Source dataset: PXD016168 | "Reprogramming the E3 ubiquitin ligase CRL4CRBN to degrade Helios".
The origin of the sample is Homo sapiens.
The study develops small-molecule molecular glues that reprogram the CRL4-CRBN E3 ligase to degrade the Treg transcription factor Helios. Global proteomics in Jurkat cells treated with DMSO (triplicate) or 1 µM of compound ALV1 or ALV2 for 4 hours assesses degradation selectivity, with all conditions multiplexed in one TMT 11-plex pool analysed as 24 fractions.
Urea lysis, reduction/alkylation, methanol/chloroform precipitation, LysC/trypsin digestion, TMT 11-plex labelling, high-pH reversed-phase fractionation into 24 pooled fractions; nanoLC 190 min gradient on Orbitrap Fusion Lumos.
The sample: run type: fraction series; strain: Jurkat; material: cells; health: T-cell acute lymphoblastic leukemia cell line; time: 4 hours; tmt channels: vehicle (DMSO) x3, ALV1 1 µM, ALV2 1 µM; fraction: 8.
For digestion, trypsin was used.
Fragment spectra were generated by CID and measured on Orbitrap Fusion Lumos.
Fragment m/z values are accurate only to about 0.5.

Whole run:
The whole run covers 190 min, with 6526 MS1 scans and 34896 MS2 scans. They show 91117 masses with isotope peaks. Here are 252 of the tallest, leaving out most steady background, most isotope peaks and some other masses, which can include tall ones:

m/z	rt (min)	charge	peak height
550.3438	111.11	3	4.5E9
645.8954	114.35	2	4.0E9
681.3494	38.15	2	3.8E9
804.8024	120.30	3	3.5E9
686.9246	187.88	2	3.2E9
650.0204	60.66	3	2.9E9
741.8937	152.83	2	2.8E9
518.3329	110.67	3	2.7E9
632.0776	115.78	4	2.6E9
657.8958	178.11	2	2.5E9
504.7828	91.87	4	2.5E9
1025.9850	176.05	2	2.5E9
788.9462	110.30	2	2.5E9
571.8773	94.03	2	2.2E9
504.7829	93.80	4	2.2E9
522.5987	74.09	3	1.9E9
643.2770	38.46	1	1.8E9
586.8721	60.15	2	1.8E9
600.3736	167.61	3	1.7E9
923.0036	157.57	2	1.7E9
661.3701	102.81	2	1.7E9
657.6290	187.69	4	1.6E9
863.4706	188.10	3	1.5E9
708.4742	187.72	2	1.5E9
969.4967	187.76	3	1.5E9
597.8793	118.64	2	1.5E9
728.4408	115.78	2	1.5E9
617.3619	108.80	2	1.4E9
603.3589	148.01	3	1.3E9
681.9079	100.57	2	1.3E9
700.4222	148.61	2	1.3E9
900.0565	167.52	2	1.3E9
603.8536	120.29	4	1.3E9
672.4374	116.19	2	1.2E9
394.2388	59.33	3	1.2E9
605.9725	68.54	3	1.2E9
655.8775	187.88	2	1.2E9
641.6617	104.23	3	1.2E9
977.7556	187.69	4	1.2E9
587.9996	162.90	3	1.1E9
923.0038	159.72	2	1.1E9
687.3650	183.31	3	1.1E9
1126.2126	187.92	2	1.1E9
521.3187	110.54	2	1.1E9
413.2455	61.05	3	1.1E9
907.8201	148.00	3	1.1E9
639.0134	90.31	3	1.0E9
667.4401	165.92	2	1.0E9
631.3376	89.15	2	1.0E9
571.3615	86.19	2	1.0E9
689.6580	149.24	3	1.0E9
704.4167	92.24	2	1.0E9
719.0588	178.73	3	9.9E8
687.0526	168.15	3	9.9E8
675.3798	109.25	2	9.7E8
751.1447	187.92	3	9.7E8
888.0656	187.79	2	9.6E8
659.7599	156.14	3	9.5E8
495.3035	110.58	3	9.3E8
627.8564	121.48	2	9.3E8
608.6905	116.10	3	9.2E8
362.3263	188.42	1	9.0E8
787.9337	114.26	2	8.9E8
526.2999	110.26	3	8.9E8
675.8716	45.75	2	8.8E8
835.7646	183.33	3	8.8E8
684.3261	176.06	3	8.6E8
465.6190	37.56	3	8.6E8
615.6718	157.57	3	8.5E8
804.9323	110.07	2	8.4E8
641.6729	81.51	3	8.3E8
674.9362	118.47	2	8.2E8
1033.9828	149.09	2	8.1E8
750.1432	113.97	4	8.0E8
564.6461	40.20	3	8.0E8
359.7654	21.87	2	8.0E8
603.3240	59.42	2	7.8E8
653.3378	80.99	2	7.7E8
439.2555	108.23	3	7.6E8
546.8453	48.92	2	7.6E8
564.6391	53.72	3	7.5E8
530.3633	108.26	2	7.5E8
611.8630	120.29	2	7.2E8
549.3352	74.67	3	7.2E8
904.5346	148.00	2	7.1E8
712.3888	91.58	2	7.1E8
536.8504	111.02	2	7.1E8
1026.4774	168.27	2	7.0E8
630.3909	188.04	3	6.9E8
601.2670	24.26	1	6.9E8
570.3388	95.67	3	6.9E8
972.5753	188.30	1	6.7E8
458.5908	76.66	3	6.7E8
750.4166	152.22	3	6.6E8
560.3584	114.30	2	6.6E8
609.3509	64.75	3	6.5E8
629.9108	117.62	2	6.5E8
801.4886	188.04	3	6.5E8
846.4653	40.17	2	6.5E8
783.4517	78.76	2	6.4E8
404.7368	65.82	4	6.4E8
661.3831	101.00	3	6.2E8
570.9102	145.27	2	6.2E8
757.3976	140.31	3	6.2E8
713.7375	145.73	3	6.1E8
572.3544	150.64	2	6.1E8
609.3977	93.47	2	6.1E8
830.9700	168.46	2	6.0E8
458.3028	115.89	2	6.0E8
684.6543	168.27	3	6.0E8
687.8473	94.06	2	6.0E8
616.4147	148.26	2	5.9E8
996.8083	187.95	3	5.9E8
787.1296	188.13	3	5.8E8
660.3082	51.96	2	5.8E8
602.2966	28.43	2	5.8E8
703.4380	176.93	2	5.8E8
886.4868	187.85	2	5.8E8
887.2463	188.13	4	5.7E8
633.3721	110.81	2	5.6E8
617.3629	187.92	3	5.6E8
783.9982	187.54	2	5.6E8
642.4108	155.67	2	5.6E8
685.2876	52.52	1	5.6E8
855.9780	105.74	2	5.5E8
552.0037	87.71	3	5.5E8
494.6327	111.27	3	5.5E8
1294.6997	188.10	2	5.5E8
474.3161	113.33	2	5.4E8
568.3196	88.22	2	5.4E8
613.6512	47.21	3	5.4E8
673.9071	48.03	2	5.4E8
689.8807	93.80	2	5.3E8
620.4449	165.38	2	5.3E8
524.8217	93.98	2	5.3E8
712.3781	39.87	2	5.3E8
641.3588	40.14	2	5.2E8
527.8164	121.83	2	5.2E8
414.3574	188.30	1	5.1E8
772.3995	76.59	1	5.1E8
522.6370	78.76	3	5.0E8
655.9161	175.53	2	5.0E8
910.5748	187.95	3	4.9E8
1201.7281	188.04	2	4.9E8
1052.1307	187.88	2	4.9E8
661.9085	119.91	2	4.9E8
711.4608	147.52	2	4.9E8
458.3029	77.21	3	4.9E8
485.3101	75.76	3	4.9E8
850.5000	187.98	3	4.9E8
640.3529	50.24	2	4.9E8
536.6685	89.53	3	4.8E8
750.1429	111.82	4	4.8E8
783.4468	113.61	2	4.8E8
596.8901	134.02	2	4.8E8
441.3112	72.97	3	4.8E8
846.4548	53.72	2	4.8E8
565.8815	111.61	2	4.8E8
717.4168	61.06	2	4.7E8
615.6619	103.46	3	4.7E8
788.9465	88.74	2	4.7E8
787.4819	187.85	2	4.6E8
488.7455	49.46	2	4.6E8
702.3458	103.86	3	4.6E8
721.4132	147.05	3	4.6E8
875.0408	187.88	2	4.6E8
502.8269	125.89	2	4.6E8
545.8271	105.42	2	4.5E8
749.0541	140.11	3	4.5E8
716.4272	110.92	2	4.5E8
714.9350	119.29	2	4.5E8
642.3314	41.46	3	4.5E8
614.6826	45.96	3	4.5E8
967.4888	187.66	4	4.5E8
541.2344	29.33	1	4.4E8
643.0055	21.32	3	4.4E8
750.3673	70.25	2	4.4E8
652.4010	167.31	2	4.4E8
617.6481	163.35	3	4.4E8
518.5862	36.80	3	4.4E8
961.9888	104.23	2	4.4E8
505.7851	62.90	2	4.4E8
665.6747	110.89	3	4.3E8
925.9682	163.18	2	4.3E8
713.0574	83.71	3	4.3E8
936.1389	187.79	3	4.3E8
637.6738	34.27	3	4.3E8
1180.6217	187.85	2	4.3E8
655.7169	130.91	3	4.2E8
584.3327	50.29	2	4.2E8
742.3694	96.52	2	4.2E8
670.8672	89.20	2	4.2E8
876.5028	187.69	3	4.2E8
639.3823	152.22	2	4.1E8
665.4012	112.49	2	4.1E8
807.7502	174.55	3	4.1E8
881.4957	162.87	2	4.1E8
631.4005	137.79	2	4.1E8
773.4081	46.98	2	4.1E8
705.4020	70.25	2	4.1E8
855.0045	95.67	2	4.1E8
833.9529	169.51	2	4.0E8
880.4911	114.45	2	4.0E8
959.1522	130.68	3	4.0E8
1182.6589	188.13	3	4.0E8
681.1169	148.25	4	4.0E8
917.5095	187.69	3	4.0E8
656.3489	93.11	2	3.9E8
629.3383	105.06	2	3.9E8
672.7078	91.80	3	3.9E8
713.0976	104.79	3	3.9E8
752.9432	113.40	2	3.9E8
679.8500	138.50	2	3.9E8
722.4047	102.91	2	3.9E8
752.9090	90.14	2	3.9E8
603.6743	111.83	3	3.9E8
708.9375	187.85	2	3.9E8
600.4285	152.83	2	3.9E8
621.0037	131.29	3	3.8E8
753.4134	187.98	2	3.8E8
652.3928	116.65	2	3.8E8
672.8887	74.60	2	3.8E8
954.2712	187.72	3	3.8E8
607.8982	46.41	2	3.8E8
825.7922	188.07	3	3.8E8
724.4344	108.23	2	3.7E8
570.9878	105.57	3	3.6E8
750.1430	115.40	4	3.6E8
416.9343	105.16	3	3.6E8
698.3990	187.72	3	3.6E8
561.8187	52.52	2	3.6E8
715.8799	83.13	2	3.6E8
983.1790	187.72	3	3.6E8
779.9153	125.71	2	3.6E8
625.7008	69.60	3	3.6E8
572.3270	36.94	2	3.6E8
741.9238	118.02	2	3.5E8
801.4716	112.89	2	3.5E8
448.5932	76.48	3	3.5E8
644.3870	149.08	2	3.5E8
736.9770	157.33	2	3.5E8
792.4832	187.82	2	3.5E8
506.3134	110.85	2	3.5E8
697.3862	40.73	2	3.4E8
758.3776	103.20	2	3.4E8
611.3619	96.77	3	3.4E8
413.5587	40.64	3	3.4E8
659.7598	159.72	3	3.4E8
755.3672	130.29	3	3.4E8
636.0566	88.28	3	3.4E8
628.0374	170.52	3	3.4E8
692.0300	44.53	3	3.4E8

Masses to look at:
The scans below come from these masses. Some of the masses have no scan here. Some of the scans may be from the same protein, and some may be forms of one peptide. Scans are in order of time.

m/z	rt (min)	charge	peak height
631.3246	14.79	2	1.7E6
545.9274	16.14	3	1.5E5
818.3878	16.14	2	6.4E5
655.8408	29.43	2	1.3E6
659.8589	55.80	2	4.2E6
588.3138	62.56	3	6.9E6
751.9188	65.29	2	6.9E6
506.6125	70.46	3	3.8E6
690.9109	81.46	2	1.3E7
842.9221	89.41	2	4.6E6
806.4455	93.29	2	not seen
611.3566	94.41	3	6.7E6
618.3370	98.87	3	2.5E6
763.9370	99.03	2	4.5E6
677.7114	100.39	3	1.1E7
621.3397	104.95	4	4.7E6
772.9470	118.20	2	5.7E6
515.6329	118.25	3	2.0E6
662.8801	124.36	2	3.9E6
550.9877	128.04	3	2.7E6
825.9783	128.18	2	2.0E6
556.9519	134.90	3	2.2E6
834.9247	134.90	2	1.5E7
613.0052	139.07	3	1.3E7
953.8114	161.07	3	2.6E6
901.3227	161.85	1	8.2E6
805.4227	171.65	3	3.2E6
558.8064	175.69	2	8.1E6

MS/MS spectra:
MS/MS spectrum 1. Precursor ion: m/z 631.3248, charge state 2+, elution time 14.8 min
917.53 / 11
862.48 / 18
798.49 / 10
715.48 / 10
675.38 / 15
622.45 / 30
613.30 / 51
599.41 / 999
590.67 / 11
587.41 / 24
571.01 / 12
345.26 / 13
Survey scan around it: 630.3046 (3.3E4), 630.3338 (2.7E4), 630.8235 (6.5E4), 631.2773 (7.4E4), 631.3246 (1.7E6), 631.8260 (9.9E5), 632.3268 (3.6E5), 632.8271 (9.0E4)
Top candidate: (tmt)-DLEQM(ox)PQR
Posterior probability: 90%
Explained peaks: 622.45: prec-H2O 2+, 587.41: b3, 862.48: b5, 345.26: b1, 715.48: b4

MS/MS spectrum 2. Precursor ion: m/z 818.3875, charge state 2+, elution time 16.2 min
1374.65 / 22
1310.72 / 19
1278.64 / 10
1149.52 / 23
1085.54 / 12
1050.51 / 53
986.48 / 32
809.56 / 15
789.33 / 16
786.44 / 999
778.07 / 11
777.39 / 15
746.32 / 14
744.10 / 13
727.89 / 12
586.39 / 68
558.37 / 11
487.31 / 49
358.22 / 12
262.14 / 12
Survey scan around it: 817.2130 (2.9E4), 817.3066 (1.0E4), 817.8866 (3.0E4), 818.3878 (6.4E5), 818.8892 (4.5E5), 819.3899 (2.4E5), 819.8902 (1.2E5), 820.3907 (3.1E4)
Top candidate: (tmt)-QEVPM(ox)C(cam)TGPESR
Posterior probability: 90%
Explained peaks: 586.39: b3, 1050.51: y9, 487.31: b2, 1149.52: y10, 1374.65: b10, 789.33: y7-NH3, 262.14: y2, 358.22: b1, 558.37: a3

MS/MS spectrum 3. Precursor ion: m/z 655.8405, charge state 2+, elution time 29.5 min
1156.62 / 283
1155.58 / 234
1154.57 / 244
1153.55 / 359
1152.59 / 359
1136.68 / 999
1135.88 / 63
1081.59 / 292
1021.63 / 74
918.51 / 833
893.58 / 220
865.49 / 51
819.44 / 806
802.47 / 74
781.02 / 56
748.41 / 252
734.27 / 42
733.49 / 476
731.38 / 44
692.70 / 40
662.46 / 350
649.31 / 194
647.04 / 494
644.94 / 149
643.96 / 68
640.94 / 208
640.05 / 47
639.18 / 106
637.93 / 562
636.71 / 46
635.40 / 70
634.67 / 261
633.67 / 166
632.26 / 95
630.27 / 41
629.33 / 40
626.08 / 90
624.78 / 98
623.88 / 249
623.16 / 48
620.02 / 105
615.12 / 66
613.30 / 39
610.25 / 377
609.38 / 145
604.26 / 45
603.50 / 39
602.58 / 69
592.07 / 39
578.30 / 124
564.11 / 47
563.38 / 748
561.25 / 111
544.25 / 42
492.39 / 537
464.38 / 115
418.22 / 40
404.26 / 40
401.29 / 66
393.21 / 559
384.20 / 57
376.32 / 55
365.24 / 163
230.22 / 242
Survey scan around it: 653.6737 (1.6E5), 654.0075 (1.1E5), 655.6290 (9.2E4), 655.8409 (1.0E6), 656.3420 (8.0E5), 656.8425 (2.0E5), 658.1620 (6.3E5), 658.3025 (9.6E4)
Top candidate: (tmt)-YVAVAC(cam)QDR
Posterior probability: 99%
Explained peaks: 1136.68: b8, 918.51: y8, 819.44: y7, 563.38: b3, 393.21: b1, 492.39: b2, 647.04: prec-H2O 2+, 733.49: b5, 662.46: b4, 748.41: y6, 893.58: b6, 649.31: y5, 365.24: a1, 578.30: y4, 464.38: a2, 561.25: y4-NH3, 632.26: y5-NH3, 802.47: y7-NH3, 1021.63: b7, 865.49: a6, 731.38: y6-NH3, 418.22: y3

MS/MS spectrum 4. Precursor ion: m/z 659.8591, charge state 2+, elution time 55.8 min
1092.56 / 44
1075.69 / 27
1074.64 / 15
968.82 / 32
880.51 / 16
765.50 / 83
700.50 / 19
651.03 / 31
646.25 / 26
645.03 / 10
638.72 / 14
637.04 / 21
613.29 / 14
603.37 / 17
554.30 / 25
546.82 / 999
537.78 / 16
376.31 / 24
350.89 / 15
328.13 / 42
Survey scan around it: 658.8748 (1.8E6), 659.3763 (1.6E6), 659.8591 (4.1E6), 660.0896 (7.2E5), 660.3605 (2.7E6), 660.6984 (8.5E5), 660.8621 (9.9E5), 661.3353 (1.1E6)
Top candidate: LLPDDPYEK(tmt)
Posterior probability: 99%
Explained peaks: 546.82: y7 2+, 765.50: y4, 1092.56: y7, 651.03: prec-H2O 2+, 554.30: b5, 376.31: y1

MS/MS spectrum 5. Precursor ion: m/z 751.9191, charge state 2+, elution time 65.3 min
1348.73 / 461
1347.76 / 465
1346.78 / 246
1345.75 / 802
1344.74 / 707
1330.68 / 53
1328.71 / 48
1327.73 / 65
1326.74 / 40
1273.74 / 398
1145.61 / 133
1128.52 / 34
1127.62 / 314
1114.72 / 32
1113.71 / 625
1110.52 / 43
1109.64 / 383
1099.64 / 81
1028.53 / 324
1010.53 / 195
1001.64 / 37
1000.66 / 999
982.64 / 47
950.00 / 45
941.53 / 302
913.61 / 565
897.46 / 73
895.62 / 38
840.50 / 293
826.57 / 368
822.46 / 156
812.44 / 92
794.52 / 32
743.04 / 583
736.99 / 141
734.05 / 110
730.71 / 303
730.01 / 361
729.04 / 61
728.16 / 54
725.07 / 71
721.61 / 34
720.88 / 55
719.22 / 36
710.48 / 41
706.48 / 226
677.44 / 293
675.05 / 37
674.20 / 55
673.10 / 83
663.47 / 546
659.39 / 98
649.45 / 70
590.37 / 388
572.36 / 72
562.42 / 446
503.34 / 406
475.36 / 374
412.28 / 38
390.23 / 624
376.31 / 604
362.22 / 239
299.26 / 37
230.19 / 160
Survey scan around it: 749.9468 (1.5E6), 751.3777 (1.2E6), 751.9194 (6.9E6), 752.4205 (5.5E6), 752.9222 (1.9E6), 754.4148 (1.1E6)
Top candidate: (tmt)-C(cam)LSSYTSVK(tmt)
Posterior probability: 99%
Explained peaks: 1000.66: y7, 1113.71: y8, 390.23: b1, 376.31: y1, 743.04: prec-H2O 2+, 913.61: y6, 663.47: y4, 562.42: y3 or a3, 503.34: b2, 590.37: b3, 1109.64: b8-H2O, 475.36: y2 or a2, 826.57: y5, 1028.53: b7, 1127.62: b8, 941.53: b6, 677.44: b4, 840.50: b5, 362.22: a1, 1010.53: b7-H2O, 822.46: b5-H2O, 659.39: b4-H2O, 812.44: a5, 1099.64: a8, 572.36: b3-H2O, 649.45: a4, 982.64: y7-H2O, 1110.52: b8-H2O 13C, 895.62: y6-H2O, 1001.64: y7 13C, 1128.52: b8 13C, 1114.72: y8 13C

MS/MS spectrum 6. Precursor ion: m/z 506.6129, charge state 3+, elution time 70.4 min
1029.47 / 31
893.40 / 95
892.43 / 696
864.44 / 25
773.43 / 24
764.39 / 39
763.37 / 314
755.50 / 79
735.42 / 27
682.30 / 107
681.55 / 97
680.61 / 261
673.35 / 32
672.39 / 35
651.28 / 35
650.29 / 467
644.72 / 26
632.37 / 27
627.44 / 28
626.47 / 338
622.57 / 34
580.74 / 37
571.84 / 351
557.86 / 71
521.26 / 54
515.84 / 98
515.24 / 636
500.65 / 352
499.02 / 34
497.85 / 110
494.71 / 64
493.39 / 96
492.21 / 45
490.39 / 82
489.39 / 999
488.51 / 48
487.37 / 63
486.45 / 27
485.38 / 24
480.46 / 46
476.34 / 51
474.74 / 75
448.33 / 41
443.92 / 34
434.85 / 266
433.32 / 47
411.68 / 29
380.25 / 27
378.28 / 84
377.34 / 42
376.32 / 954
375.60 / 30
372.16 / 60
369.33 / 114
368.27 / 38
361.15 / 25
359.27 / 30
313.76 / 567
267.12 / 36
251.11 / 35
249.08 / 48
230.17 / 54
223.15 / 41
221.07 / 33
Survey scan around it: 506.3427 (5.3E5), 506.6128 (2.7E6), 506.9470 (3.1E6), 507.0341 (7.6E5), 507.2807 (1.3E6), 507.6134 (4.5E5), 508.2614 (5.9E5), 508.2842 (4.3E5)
Top candidate: (tmt)-MC(cam)EIEHLK(tmt)
Posterior probability: 99%
Explained peaks: 489.39: y2, 376.32: y1, 892.43: b5, 515.24: b6 2+, 313.76: y3 2+, 650.29: b3, 500.65: prec-H2O 3+, 571.84: b7 2+, 626.47: y3, 763.37: b4, 434.85: y5 2+, 369.33: y4-H2O 2+, 493.39: a2, 893.40: b5 13C, 378.28: y4 2+, 490.39: y2 13C, 755.50: y4, 521.26: b2, 377.34: y1 13C, 764.39: b4 13C, 651.28: b3 13C, 1029.47: b6, 359.27: y1-NH3, 627.44: y3 13C, 632.37: b3-H2O, 361.15: b1

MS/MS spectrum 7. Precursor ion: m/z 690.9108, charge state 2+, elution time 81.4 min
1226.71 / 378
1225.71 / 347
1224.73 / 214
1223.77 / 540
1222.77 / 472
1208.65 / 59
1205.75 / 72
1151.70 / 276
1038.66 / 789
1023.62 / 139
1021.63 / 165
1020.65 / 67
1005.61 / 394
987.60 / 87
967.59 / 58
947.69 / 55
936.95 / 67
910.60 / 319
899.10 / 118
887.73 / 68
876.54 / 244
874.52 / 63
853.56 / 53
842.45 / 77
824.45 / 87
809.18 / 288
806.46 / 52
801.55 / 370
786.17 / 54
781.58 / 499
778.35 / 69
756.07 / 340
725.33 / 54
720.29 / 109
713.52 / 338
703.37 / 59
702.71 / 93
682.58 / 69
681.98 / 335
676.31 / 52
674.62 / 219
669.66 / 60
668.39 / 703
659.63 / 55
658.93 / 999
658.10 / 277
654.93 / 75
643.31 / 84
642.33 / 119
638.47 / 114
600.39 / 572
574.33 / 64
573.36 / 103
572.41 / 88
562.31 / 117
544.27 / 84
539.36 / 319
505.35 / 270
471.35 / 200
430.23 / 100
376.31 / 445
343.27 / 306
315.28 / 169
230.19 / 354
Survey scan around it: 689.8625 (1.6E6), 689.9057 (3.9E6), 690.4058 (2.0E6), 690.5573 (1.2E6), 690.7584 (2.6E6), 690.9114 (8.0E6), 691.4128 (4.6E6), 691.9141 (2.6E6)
Top candidate: (tmt)-IQEIYEK(tmt)
Posterior probability: 99%
Explained peaks: 1038.66: y6, 668.39: y3, 600.39: b3, 781.58: y4, 376.31: y1, 1005.61: b6, 713.52: b4, 681.98: prec-H2O 2+, 910.60: y5, 343.27: b1, 505.35: y2, 876.54: b5, 471.35: b2, 315.28: a1, 1021.63: y6-NH3, 572.41: a3, 987.60: b6-H2O, 1020.65: y6-H2O

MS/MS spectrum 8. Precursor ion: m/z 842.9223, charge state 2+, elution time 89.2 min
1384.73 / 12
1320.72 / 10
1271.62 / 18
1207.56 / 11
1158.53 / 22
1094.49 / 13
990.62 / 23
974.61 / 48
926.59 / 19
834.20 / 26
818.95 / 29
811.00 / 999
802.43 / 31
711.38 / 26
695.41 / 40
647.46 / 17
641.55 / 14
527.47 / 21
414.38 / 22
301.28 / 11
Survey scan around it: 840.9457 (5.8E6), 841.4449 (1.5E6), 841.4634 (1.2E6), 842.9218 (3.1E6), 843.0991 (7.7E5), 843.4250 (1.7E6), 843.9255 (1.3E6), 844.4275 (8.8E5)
Top candidate: (tmt)-ALINSM(ox)DQNMFR
Posterior probability: 45%
Runners-up: (tmt)-ALINSMDQNM(ox)FR, 45%
The fragments leave the site open.
Explained peaks under the best match: 695.41: y5, 834.20: prec-H2O 2+, 711.38: b5-NH3, 990.62: b7, 1158.53: y9, 414.38: b2, 527.47: b3, 1271.62: y10, 641.55: b4, 1384.73: y11, 301.28: b1

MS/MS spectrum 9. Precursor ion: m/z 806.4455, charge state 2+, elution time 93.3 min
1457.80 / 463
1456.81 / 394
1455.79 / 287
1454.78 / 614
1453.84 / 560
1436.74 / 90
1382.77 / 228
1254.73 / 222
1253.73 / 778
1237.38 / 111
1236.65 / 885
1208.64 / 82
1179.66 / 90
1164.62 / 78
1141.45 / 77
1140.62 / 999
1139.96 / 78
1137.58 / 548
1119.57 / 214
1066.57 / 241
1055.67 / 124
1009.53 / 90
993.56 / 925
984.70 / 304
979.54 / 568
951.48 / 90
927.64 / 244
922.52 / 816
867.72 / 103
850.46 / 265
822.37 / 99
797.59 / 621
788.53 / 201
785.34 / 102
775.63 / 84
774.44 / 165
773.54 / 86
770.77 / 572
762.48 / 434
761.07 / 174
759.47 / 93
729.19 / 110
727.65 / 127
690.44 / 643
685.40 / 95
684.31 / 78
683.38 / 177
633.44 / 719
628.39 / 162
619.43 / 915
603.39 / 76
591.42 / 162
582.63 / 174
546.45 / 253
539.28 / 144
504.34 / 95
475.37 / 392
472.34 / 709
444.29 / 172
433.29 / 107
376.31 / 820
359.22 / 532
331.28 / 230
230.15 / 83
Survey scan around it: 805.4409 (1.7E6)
Top candidate: (tmt)-ELFAC(cam)ESAVK(tmt)
Posterior probability: 99%
Explained peaks: 1140.62: y8, 993.56: y7, 619.43: b3, 1236.65: b9, 376.31: y1, 922.52: y6, 1253.73: y9, 633.44: y4, 472.34: b2, 690.44: b4, 797.59: prec-H2O 2+, 979.54: b6, 1137.58: b8, 359.22: b1, 762.48: y5, 475.37: y2, 850.46: b5, 546.45: y3, 1066.57: b7, 331.28: a1, 1254.73: y9 13C, 1119.57: b8-H2O, 444.29: a2, 591.42: a3, 951.48: a6, 1208.64: a9, 1141.45: y8 13C

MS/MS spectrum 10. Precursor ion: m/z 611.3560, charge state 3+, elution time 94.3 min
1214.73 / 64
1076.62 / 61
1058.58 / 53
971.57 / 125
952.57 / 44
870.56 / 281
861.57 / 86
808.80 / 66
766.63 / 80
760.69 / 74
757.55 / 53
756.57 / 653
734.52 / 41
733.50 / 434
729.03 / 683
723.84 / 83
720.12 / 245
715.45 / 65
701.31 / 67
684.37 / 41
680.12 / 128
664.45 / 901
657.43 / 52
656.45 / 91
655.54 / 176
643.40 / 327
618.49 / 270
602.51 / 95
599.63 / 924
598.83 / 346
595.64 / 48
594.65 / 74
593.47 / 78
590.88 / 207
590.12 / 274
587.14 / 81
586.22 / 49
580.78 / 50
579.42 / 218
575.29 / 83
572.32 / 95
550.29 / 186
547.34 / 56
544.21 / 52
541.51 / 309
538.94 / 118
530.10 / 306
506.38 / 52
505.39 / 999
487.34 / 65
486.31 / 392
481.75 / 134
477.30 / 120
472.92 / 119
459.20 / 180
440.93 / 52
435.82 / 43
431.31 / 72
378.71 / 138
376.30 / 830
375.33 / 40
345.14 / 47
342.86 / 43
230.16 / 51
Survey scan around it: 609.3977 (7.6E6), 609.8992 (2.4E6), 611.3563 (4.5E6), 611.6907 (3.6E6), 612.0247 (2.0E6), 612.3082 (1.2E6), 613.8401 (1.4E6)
Top candidate: (tmt)-TAQIINTQDLEK(tmt)
Posterior probability: 98%
Explained peaks: 505.39: y2, 664.45: b10 2+, 376.30: y1, 729.03: b11 2+, 756.57: b5, 733.50: y4, 486.31: b7 2+, 598.83: b9-H2O 2+, 643.40: b4, 541.51: b8-H2O 2+, 870.56: b6, 618.49: y3, 720.12: b11-H2O 2+, 550.29: b8 2+, 655.54: b10-H2O 2+, 481.75: y6 2+, 971.57: b7, 477.30: b7-H2O 2+, 472.92: y6-H2O 2+, 538.94: y7 2+, 861.57: y5, 431.31: y5 2+, 715.45: y4-H2O, 1214.73: b9, 1076.62: y7, 1058.58: y7-H2O, 757.55: b5 13C, 506.38: y2 13C, 435.82: b6 2+, 734.52: y4 13C

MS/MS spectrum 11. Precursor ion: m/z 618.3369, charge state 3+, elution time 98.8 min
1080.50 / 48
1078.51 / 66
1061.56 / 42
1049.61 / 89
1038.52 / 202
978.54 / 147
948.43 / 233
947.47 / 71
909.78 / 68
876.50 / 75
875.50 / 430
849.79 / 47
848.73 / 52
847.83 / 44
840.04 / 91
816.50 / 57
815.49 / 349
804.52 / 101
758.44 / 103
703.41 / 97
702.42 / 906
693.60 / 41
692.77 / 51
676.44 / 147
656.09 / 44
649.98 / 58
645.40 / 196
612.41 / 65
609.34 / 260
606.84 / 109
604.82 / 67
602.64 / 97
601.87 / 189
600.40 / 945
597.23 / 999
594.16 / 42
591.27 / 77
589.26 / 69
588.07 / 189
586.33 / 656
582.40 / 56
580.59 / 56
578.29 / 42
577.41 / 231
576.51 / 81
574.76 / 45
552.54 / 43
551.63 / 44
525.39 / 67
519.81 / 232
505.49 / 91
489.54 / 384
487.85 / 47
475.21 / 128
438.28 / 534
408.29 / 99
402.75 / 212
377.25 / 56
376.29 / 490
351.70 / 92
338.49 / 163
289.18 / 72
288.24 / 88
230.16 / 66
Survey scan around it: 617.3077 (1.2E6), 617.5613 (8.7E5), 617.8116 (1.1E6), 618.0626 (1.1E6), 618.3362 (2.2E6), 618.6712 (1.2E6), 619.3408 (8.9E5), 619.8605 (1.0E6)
Top candidate: (tmt)-M(ox)TVVQAYIGGIHYR
Posterior probability: 99%
Explained peaks: 702.42: y6, 438.28: b6 2+, 875.50: b6, 489.54: y8 2+, 815.49: y7, 519.81: b7 2+, 577.41: b3, 402.75: b5 2+, 1038.52: b7, 645.40: y5, 978.54: y8, 676.44: b4, 475.21: y3, 758.44: b12 2+, 804.52: b5, 408.29: y7 2+, 703.41: y6 13C, 351.70: y6 2+, 840.04: b13 2+, 1049.61: y9, 576.51: b8 2+, 876.50: b6 13C, 604.82: b9 2+, 525.39: y9 2+, 816.50: y7 13C, 377.25: b1, 578.29: b3 13C

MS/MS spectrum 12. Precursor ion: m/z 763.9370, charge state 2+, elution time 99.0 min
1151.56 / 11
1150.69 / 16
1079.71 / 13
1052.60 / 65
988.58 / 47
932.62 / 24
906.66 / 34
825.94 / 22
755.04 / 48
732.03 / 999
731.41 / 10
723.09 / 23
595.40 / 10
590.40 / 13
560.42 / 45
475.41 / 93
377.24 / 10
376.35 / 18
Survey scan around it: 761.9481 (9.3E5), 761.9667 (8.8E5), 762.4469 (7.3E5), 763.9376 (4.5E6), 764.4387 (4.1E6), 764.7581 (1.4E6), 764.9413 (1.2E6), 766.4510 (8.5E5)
Top candidate: (tmt)-M(ox)AFGATLDVK(tmt)
Posterior probability: 99%
Explained peaks: 475.41: y2, 1052.60: b8, 755.04: prec-H2O 2+, 932.62: y7, 376.35: y1, 1079.71: y8, 590.40: y3, 595.40: b3

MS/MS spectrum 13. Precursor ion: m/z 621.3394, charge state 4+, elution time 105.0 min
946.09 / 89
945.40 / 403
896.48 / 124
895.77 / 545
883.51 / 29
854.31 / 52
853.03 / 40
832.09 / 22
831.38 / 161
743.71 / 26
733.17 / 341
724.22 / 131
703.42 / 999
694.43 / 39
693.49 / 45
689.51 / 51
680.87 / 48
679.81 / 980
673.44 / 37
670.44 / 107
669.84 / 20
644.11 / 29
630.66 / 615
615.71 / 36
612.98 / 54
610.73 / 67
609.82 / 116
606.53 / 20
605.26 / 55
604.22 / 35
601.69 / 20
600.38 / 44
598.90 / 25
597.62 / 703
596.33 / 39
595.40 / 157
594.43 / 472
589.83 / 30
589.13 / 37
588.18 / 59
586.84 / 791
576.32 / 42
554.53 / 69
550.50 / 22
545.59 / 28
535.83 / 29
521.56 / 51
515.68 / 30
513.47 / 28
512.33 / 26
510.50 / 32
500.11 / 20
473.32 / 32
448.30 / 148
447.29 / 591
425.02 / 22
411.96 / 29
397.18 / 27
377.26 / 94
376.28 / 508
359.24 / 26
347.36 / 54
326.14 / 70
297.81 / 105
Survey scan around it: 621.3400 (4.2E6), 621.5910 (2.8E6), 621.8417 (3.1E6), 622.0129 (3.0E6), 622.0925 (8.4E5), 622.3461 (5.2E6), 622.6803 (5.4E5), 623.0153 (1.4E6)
Top candidate: (tmt)-THDHQLESSLSPVEVFAK(tmt)
Posterior probability: 99%
Explained peaks: 703.42: b17 3+, 597.62: b14 3+, 630.66: b15 3+, 447.29: y2, 895.77: b14 2+, 376.28: y1, 594.43: y3, 945.40: b15 2+, 733.17: b11 2+, 831.38: b5-NH3 or b13 2+, 595.40: y3 13C, 448.30: y2 13C, 724.22: b11-H2O 2+ or b11-NH3 2+, 609.82: y9 2+, 297.81: y3 2+, 377.26: y1 13C, 693.49: y4

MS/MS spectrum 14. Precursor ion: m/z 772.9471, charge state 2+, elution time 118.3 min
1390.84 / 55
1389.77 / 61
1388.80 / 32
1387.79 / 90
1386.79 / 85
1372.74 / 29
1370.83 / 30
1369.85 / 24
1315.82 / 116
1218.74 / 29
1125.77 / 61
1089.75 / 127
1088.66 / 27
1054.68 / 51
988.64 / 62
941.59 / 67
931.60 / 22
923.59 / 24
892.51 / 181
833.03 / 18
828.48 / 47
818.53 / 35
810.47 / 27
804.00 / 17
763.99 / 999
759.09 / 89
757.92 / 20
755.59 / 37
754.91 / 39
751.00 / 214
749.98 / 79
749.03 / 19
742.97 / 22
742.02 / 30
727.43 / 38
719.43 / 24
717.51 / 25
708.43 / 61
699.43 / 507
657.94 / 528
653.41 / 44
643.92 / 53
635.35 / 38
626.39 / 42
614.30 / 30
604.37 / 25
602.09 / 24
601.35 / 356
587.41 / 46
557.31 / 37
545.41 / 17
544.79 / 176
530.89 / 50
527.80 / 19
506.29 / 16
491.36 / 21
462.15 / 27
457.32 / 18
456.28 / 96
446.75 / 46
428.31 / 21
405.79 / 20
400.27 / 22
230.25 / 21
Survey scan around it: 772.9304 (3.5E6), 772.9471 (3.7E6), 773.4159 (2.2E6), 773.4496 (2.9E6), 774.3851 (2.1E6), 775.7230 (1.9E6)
Top candidate: (tmt)-PETGLTLLASASR
Posterior probability: 99%
Explained peaks: 763.99: prec-H2O 2+, 699.43: a5, 1089.75: y11, 456.28: b2, 941.59: b7, 988.64: y10, 1125.77: b9, 1054.68: b8, 828.48: b6, 587.41: y6-NH3, 727.43: b5, 557.31: b3, 818.53: y8, 614.30: b4, 1370.83: b12, 1218.74: y12, 810.47: b6-H2O, 717.51: y7, 604.37: y6, 923.59: b7-H2O, 931.60: y9, 491.36: y5, 428.31: a2, 457.32: b2 13C

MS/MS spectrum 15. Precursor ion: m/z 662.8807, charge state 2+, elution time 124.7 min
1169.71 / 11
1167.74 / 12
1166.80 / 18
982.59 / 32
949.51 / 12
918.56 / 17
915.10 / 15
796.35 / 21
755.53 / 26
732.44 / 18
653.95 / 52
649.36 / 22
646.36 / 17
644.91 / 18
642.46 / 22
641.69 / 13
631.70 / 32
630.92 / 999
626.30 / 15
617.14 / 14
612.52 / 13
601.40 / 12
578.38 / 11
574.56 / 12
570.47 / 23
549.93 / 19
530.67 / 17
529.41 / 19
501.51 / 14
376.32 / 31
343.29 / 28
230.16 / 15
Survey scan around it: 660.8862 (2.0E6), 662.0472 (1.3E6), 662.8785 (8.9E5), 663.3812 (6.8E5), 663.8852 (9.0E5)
Top candidate: (tmt)-LWM(ox)AAMK(tmt)
Posterior probability: 90%
Explained peaks: 653.95: prec-H2O 2+, 982.59: y6, 376.32: y1, 343.29: b1, 649.36: y4, 796.35: y5, 949.51: b6, 578.38: y3

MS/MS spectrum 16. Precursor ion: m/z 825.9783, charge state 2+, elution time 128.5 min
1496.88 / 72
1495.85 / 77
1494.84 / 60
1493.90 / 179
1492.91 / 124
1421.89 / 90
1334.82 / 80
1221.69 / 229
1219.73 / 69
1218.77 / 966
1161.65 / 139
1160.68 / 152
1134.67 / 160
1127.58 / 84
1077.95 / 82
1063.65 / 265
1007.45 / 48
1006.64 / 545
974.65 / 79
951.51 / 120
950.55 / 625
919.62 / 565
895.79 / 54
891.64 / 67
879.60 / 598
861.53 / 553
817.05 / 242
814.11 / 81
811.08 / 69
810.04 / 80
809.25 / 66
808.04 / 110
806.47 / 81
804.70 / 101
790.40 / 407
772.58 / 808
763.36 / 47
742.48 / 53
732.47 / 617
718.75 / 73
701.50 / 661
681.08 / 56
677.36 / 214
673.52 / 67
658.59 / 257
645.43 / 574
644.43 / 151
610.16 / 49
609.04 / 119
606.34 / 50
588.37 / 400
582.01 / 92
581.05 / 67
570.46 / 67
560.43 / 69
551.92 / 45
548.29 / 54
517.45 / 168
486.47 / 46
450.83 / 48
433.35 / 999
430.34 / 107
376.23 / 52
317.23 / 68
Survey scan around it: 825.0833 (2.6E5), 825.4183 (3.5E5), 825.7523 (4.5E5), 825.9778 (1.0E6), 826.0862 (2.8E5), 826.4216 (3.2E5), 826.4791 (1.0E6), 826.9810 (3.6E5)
Top candidate: (tmt)-SLSALAFSPDGK(tmt)
Posterior probability: 99%
Explained peaks: 433.35: y2, 1218.77: b10, 772.58: b6, 701.50: b5, 950.55: y7, 732.47: y5, 879.60: y6, 645.43: y4, 919.62: b7, 1006.64: b8, 588.37: b4, 1063.65: y8, 817.05: prec-H2O 2+, 1221.69: y10, 517.45: b3, 1134.67: y9, 951.51: y7 13C, 430.34: b2, 1334.82: y11, 560.43: a4, 1219.73: b10 13C, 317.23: b1, 570.46: b4-H2O, 673.52: a5, 891.64: a7, 548.29: y3, 376.23: y1, 1007.45: b8 13C

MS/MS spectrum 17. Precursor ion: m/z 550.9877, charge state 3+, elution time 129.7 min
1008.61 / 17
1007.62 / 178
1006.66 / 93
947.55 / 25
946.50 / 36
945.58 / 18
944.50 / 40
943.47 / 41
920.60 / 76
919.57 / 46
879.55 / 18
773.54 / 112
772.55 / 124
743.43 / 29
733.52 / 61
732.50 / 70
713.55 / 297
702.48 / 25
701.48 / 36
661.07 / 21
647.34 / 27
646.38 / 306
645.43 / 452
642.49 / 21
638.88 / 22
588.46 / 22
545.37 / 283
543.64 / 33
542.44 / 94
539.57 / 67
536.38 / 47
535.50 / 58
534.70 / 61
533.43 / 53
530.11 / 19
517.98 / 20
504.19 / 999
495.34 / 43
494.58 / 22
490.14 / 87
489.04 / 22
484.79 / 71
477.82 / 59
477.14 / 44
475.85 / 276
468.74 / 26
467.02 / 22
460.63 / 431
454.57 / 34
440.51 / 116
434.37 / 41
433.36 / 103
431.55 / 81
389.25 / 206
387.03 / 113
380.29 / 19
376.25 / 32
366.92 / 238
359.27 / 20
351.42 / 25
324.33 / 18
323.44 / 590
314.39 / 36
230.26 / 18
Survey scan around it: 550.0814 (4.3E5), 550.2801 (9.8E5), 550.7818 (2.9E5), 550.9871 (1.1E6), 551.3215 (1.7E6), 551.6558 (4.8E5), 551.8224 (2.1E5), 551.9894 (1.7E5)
Same neutral mass as scan 16, in a different charge state. The peaks in common include scan 16's b6, b7, b8, y1, y2, y4, y5 and y6.
Top candidate: (tmt)-SLSALAFSPDGK(tmt)
Posterior probability: 99%
Explained peaks: 504.19: b8 2+, 323.44: y4 2+, 645.43: y4, 460.63: b7 2+, 545.37: prec-H2O 3+, 475.85: y7 2+, 366.92: y5 2+, 772.55: b6, 440.51: y6 2+, 387.03: b6 2+, 433.36: y2, 1006.66: b8, 732.50: y5, 919.57: b7, 434.37: y2 13C, 701.48: b5, 376.25: y1, 588.46: b4, 359.27: y1-NH3, 879.55: y6

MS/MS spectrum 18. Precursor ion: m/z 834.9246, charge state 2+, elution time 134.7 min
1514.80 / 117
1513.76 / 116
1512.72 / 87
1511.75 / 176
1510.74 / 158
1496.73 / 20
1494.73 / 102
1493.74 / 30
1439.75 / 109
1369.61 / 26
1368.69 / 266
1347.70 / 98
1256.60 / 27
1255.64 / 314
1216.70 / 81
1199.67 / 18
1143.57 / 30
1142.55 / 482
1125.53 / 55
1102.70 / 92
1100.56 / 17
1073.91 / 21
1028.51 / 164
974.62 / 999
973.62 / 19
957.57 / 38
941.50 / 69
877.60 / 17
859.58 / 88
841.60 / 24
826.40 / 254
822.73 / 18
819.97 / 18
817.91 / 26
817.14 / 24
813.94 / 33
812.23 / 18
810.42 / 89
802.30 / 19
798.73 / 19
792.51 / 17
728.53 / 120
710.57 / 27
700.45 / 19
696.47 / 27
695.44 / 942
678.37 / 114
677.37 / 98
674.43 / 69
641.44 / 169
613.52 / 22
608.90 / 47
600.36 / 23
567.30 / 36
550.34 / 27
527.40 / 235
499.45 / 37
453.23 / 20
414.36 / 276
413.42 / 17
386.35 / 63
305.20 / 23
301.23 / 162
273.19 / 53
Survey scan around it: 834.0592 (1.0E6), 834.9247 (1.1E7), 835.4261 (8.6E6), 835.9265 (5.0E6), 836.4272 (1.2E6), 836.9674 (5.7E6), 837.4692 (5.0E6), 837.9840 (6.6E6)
Top candidate: (tmt)-ALINSMDQNMFR
Posterior probability: 99%
Explained peaks: 974.62: b7, 695.44: y5, 1142.55: y9, 1255.64: y10, 414.36: b2, 1368.69: y11, 527.40: b3, 641.44: b4, 1028.51: y8, 301.23: b1, 728.53: b5, 678.37: y5-NH3, 1494.73: b11, 1347.70: b10, 677.37: y5-H2O, 1102.70: b8, 810.42: y6, 859.58: b6, 1216.70: b9, 941.50: y7, 386.35: a2, 1125.53: y9-NH3, 273.19: a1, 957.57: b7-NH3, 499.45: a3, 567.30: y4, 1143.57: y9 13C, 710.57: b5-H2O, 550.34: y4-NH3, 696.47: y5 13C, 1256.60: y10 13C, 1369.61: y11 13C, 841.60: b6-H2O, 305.20: y2-NH3, 613.52: a4, 453.23: y3, 1199.67: b9-NH3, 792.51: y6-H2O

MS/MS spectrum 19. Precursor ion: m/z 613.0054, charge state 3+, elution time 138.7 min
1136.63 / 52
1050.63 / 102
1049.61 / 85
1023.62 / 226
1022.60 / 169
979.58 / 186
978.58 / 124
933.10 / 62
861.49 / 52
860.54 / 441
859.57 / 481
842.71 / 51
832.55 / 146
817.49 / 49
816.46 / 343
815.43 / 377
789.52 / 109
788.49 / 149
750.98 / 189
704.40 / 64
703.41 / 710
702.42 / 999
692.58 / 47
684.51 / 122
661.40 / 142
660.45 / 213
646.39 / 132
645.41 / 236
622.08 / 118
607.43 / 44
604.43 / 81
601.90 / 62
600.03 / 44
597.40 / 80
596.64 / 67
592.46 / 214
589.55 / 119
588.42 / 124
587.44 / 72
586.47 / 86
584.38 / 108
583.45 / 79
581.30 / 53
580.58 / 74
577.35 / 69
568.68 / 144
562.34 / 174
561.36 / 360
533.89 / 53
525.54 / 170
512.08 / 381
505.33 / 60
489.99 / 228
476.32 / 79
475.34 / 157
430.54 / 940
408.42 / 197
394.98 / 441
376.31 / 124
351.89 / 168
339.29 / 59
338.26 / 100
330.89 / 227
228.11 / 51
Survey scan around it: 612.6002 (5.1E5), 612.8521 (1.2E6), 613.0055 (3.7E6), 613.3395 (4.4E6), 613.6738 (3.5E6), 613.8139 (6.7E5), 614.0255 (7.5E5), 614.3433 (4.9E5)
Against scan 11, the neutral mass is about 15.99 Da lighter. The peaks in common include scan 11's y6, y6 2+, y7, y7 2+, y8, y8 2+, y9 and y9 2+. Shifted by that mass, divided by the ion's charge: that scan's b3 to 561.36, b4 to 660.45, b5 to 788.49, b5 2+ to 394.98, b6 to 859.57.
Top candidate: (tmt)-MTVVQAYIGGIHYR
Posterior probability: 99%
Explained peaks: 702.42: y6, 430.54: b6 2+, 859.57: b6, 394.98: b5 2+, 512.08: b7 2+, 815.43: y7, 561.36: b3, 645.41: y5, 489.99: y8 2+, 330.89: b4 2+, 660.45: b4, 408.42: y7 2+, 562.34: b3 13C, 525.54: y9 2+, 1022.60: b7, 351.89: y6 2+, 475.34: y3, 788.49: b5, 568.68: b8 2+, 646.39: y5 13C, 588.42: y4, 978.58: y8, 338.26: y2, 1049.61: y9

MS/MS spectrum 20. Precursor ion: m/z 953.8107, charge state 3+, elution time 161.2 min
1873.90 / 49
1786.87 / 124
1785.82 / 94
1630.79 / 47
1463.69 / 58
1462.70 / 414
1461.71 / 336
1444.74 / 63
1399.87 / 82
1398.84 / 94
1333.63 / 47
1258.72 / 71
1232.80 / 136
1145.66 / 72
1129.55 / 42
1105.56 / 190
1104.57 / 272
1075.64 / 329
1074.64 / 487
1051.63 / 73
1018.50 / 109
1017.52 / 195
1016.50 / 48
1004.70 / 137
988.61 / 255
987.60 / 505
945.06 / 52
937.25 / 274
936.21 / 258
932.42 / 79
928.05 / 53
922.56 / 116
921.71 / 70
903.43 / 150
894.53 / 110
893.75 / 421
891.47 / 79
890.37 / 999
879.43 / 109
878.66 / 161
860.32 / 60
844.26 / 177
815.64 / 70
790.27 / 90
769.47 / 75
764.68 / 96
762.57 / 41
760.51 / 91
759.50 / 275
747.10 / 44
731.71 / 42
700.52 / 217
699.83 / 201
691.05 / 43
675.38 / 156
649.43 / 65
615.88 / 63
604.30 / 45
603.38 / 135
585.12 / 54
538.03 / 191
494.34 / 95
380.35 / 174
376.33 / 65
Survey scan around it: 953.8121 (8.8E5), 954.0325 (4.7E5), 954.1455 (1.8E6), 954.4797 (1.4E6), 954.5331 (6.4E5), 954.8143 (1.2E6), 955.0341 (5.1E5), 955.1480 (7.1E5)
Top candidate: (tmt)-MLEPEGMSPMEPAGVSPMPGTQK(tmt)
Posterior probability: 99%
Explained peaks: 890.37: y6, 987.60: y7, 1074.64: y8, 893.75: b15 2+, 1461.71: b11, 1075.64: y8 13C, 759.50: y5, 937.25: b16 2+, 1104.57: b8, 988.61: y7 13C, 700.52: b4, 699.83: y12 2+, 1017.52: b7, 538.03: y8 2+, 1105.56: b8 13C, 844.26: b14 2+, 380.35: y5 2+, 878.66: y15 2+, 603.38: b3, 1786.87: b15 13C, 1018.50: b7 13C, 764.68: y13 2+, 494.34: y7 2+, 1785.82: b15, 1398.84: y12, 760.51: y5 13C, 1399.87: y12 13C, 891.47: y6 13C, 815.64: b13 2+, 376.33: y1, 615.88: y10 2+, 928.05: b16-H2O 2+, 604.30: b3 13C, 691.05: y12-H2O 2+, 1129.55: y20 2+

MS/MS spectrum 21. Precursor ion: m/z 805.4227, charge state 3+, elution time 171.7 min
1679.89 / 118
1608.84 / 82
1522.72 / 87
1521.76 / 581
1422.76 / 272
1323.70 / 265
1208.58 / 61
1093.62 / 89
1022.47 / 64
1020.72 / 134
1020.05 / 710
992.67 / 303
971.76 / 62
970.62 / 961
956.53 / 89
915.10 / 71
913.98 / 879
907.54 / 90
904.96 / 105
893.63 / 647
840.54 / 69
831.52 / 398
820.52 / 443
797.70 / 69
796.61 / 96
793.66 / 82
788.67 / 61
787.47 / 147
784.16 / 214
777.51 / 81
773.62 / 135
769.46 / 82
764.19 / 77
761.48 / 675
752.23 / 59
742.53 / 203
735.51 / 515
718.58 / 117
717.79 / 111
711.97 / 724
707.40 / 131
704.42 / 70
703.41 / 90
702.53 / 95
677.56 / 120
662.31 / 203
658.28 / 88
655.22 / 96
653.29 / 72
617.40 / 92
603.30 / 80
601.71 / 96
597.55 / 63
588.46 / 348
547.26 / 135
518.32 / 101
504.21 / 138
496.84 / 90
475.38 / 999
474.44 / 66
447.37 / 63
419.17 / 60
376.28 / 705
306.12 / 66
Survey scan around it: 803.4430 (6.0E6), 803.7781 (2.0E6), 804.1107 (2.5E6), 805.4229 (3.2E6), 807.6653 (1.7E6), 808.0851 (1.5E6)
Top candidate: (tmt)-DGGTFISDADDVVSAM(ox)IVK(tmt)
Posterior probability: 99%
Explained peaks: 475.38: y2, 970.62: b17 2+, 913.98: b16 2+, 711.97: b12 2+, 1020.05: b18 2+, 376.28: y1, 761.48: b13 2+, 893.63: y6, 1521.76: b13, 735.51: y4, 820.52: b6, 831.52: b15-H2O 2+, 588.46: y3, 992.67: y7, 1422.76: b12, 1323.70: b11, 662.31: b11 2+, 547.26: b9 2+, 707.40: b5, 1679.89: b15, 718.58: y4-NH3, 904.96: b16-H2O 2+, 496.84: y7 2+, 907.54: b7, 1093.62: b9, 1522.72: b13 13C, 1608.84: b14, 653.29: b11-H2O 2+, 840.54: b15 2+, 1022.47: b8, 447.37: y6 2+, 1208.58: b10

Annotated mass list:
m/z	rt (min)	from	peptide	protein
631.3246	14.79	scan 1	(tmt)-DLEQM(ox)PQR	IWS1
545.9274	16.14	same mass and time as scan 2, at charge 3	(tmt)-QEVPM(ox)C(cam)TGPESR	FAM120B
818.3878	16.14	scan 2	(tmt)-QEVPM(ox)C(cam)TGPESR	FAM120B
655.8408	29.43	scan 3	(tmt)-YVAVAC(cam)QDR	WDR62
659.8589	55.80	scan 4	LLPDDPYEK(tmt)	GSTO1
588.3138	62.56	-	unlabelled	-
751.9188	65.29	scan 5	(tmt)-C(cam)LSSYTSVK(tmt)	FAM120B
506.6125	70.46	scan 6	(tmt)-MC(cam)EIEHLK(tmt)	CENPE
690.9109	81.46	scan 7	(tmt)-IQEIYEK(tmt)	CENPE
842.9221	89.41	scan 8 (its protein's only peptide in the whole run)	(tmt)-ALINSM(ox)DQNMFR (site uncertain)	PRKCQ (rests on one peptide)
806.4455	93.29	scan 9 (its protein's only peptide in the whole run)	(tmt)-ELFAC(cam)ESAVK(tmt)	C7orf25 (rests on one peptide)
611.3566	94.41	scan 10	(tmt)-TAQIINTQDLEK(tmt)	CENPE
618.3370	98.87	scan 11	(tmt)-M(ox)TVVQAYIGGIHYR	ATP2B4
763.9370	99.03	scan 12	(tmt)-M(ox)AFGATLDVK(tmt)	SEC23B
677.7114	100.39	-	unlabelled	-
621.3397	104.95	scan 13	(tmt)-THDHQLESSLSPVEVFAK(tmt)	DSN1
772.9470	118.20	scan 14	(tmt)-PETGLTLLASASR	WDR62
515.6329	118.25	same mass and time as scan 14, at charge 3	(tmt)-PETGLTLLASASR	WDR62
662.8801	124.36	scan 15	(tmt)-LWM(ox)AAMK(tmt)	GSTO1
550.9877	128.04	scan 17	(tmt)-SLSALAFSPDGK(tmt)	WDR62
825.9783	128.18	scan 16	(tmt)-SLSALAFSPDGK(tmt)	WDR62
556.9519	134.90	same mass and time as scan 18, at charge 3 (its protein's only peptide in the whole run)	(tmt)-ALINSMDQNMFR	PRKCQ (rests on one peptide)
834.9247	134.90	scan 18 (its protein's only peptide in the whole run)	(tmt)-ALINSMDQNMFR	PRKCQ (rests on one peptide)
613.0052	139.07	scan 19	(tmt)-MTVVQAYIGGIHYR	ATP2B4
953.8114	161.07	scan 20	(tmt)-MLEPEGMSPMEPAGVSPMPGTQK(tmt)	NCAPH2
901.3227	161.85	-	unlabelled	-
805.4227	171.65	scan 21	(tmt)-DGGTFISDADDVVSAM(ox)IVK(tmt)	IWS1
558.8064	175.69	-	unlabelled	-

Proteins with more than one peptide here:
- Scans 1 and 21: 2 peptides of Protein IWS1 homolog (IWS1, Q96ST2). These scans cover residues 548-566 and 708-715 of its 819 residues.
- Scans 2 and 5: 2 peptides of Constitutive coactivator of peroxisome proliferator-activated receptor gamma (FAM120B, Q96EK7). These scans cover residues 246-254 and 351-362 of its 910 residues.
- Scans 3, 14, 16 and 17: 3 peptides of WD repeat-containing protein 62 (WDR62, O43379). These scans cover residues 113-124, 545-557 and 642-650 of its 1518 residues.
- Scans 4 and 15: 2 peptides of Glutathione S-transferase omega-1 (GSTO1, P78417). These scans cover residues 102-110 and 201-207 of its 241 residues.
- Scans 6, 7 and 10: 3 peptides of Centromere-associated protein E (CENPE, Q02224). These scans cover residues 1262-1273, 1525-1531 and 1643-1650 of its 2701 residues.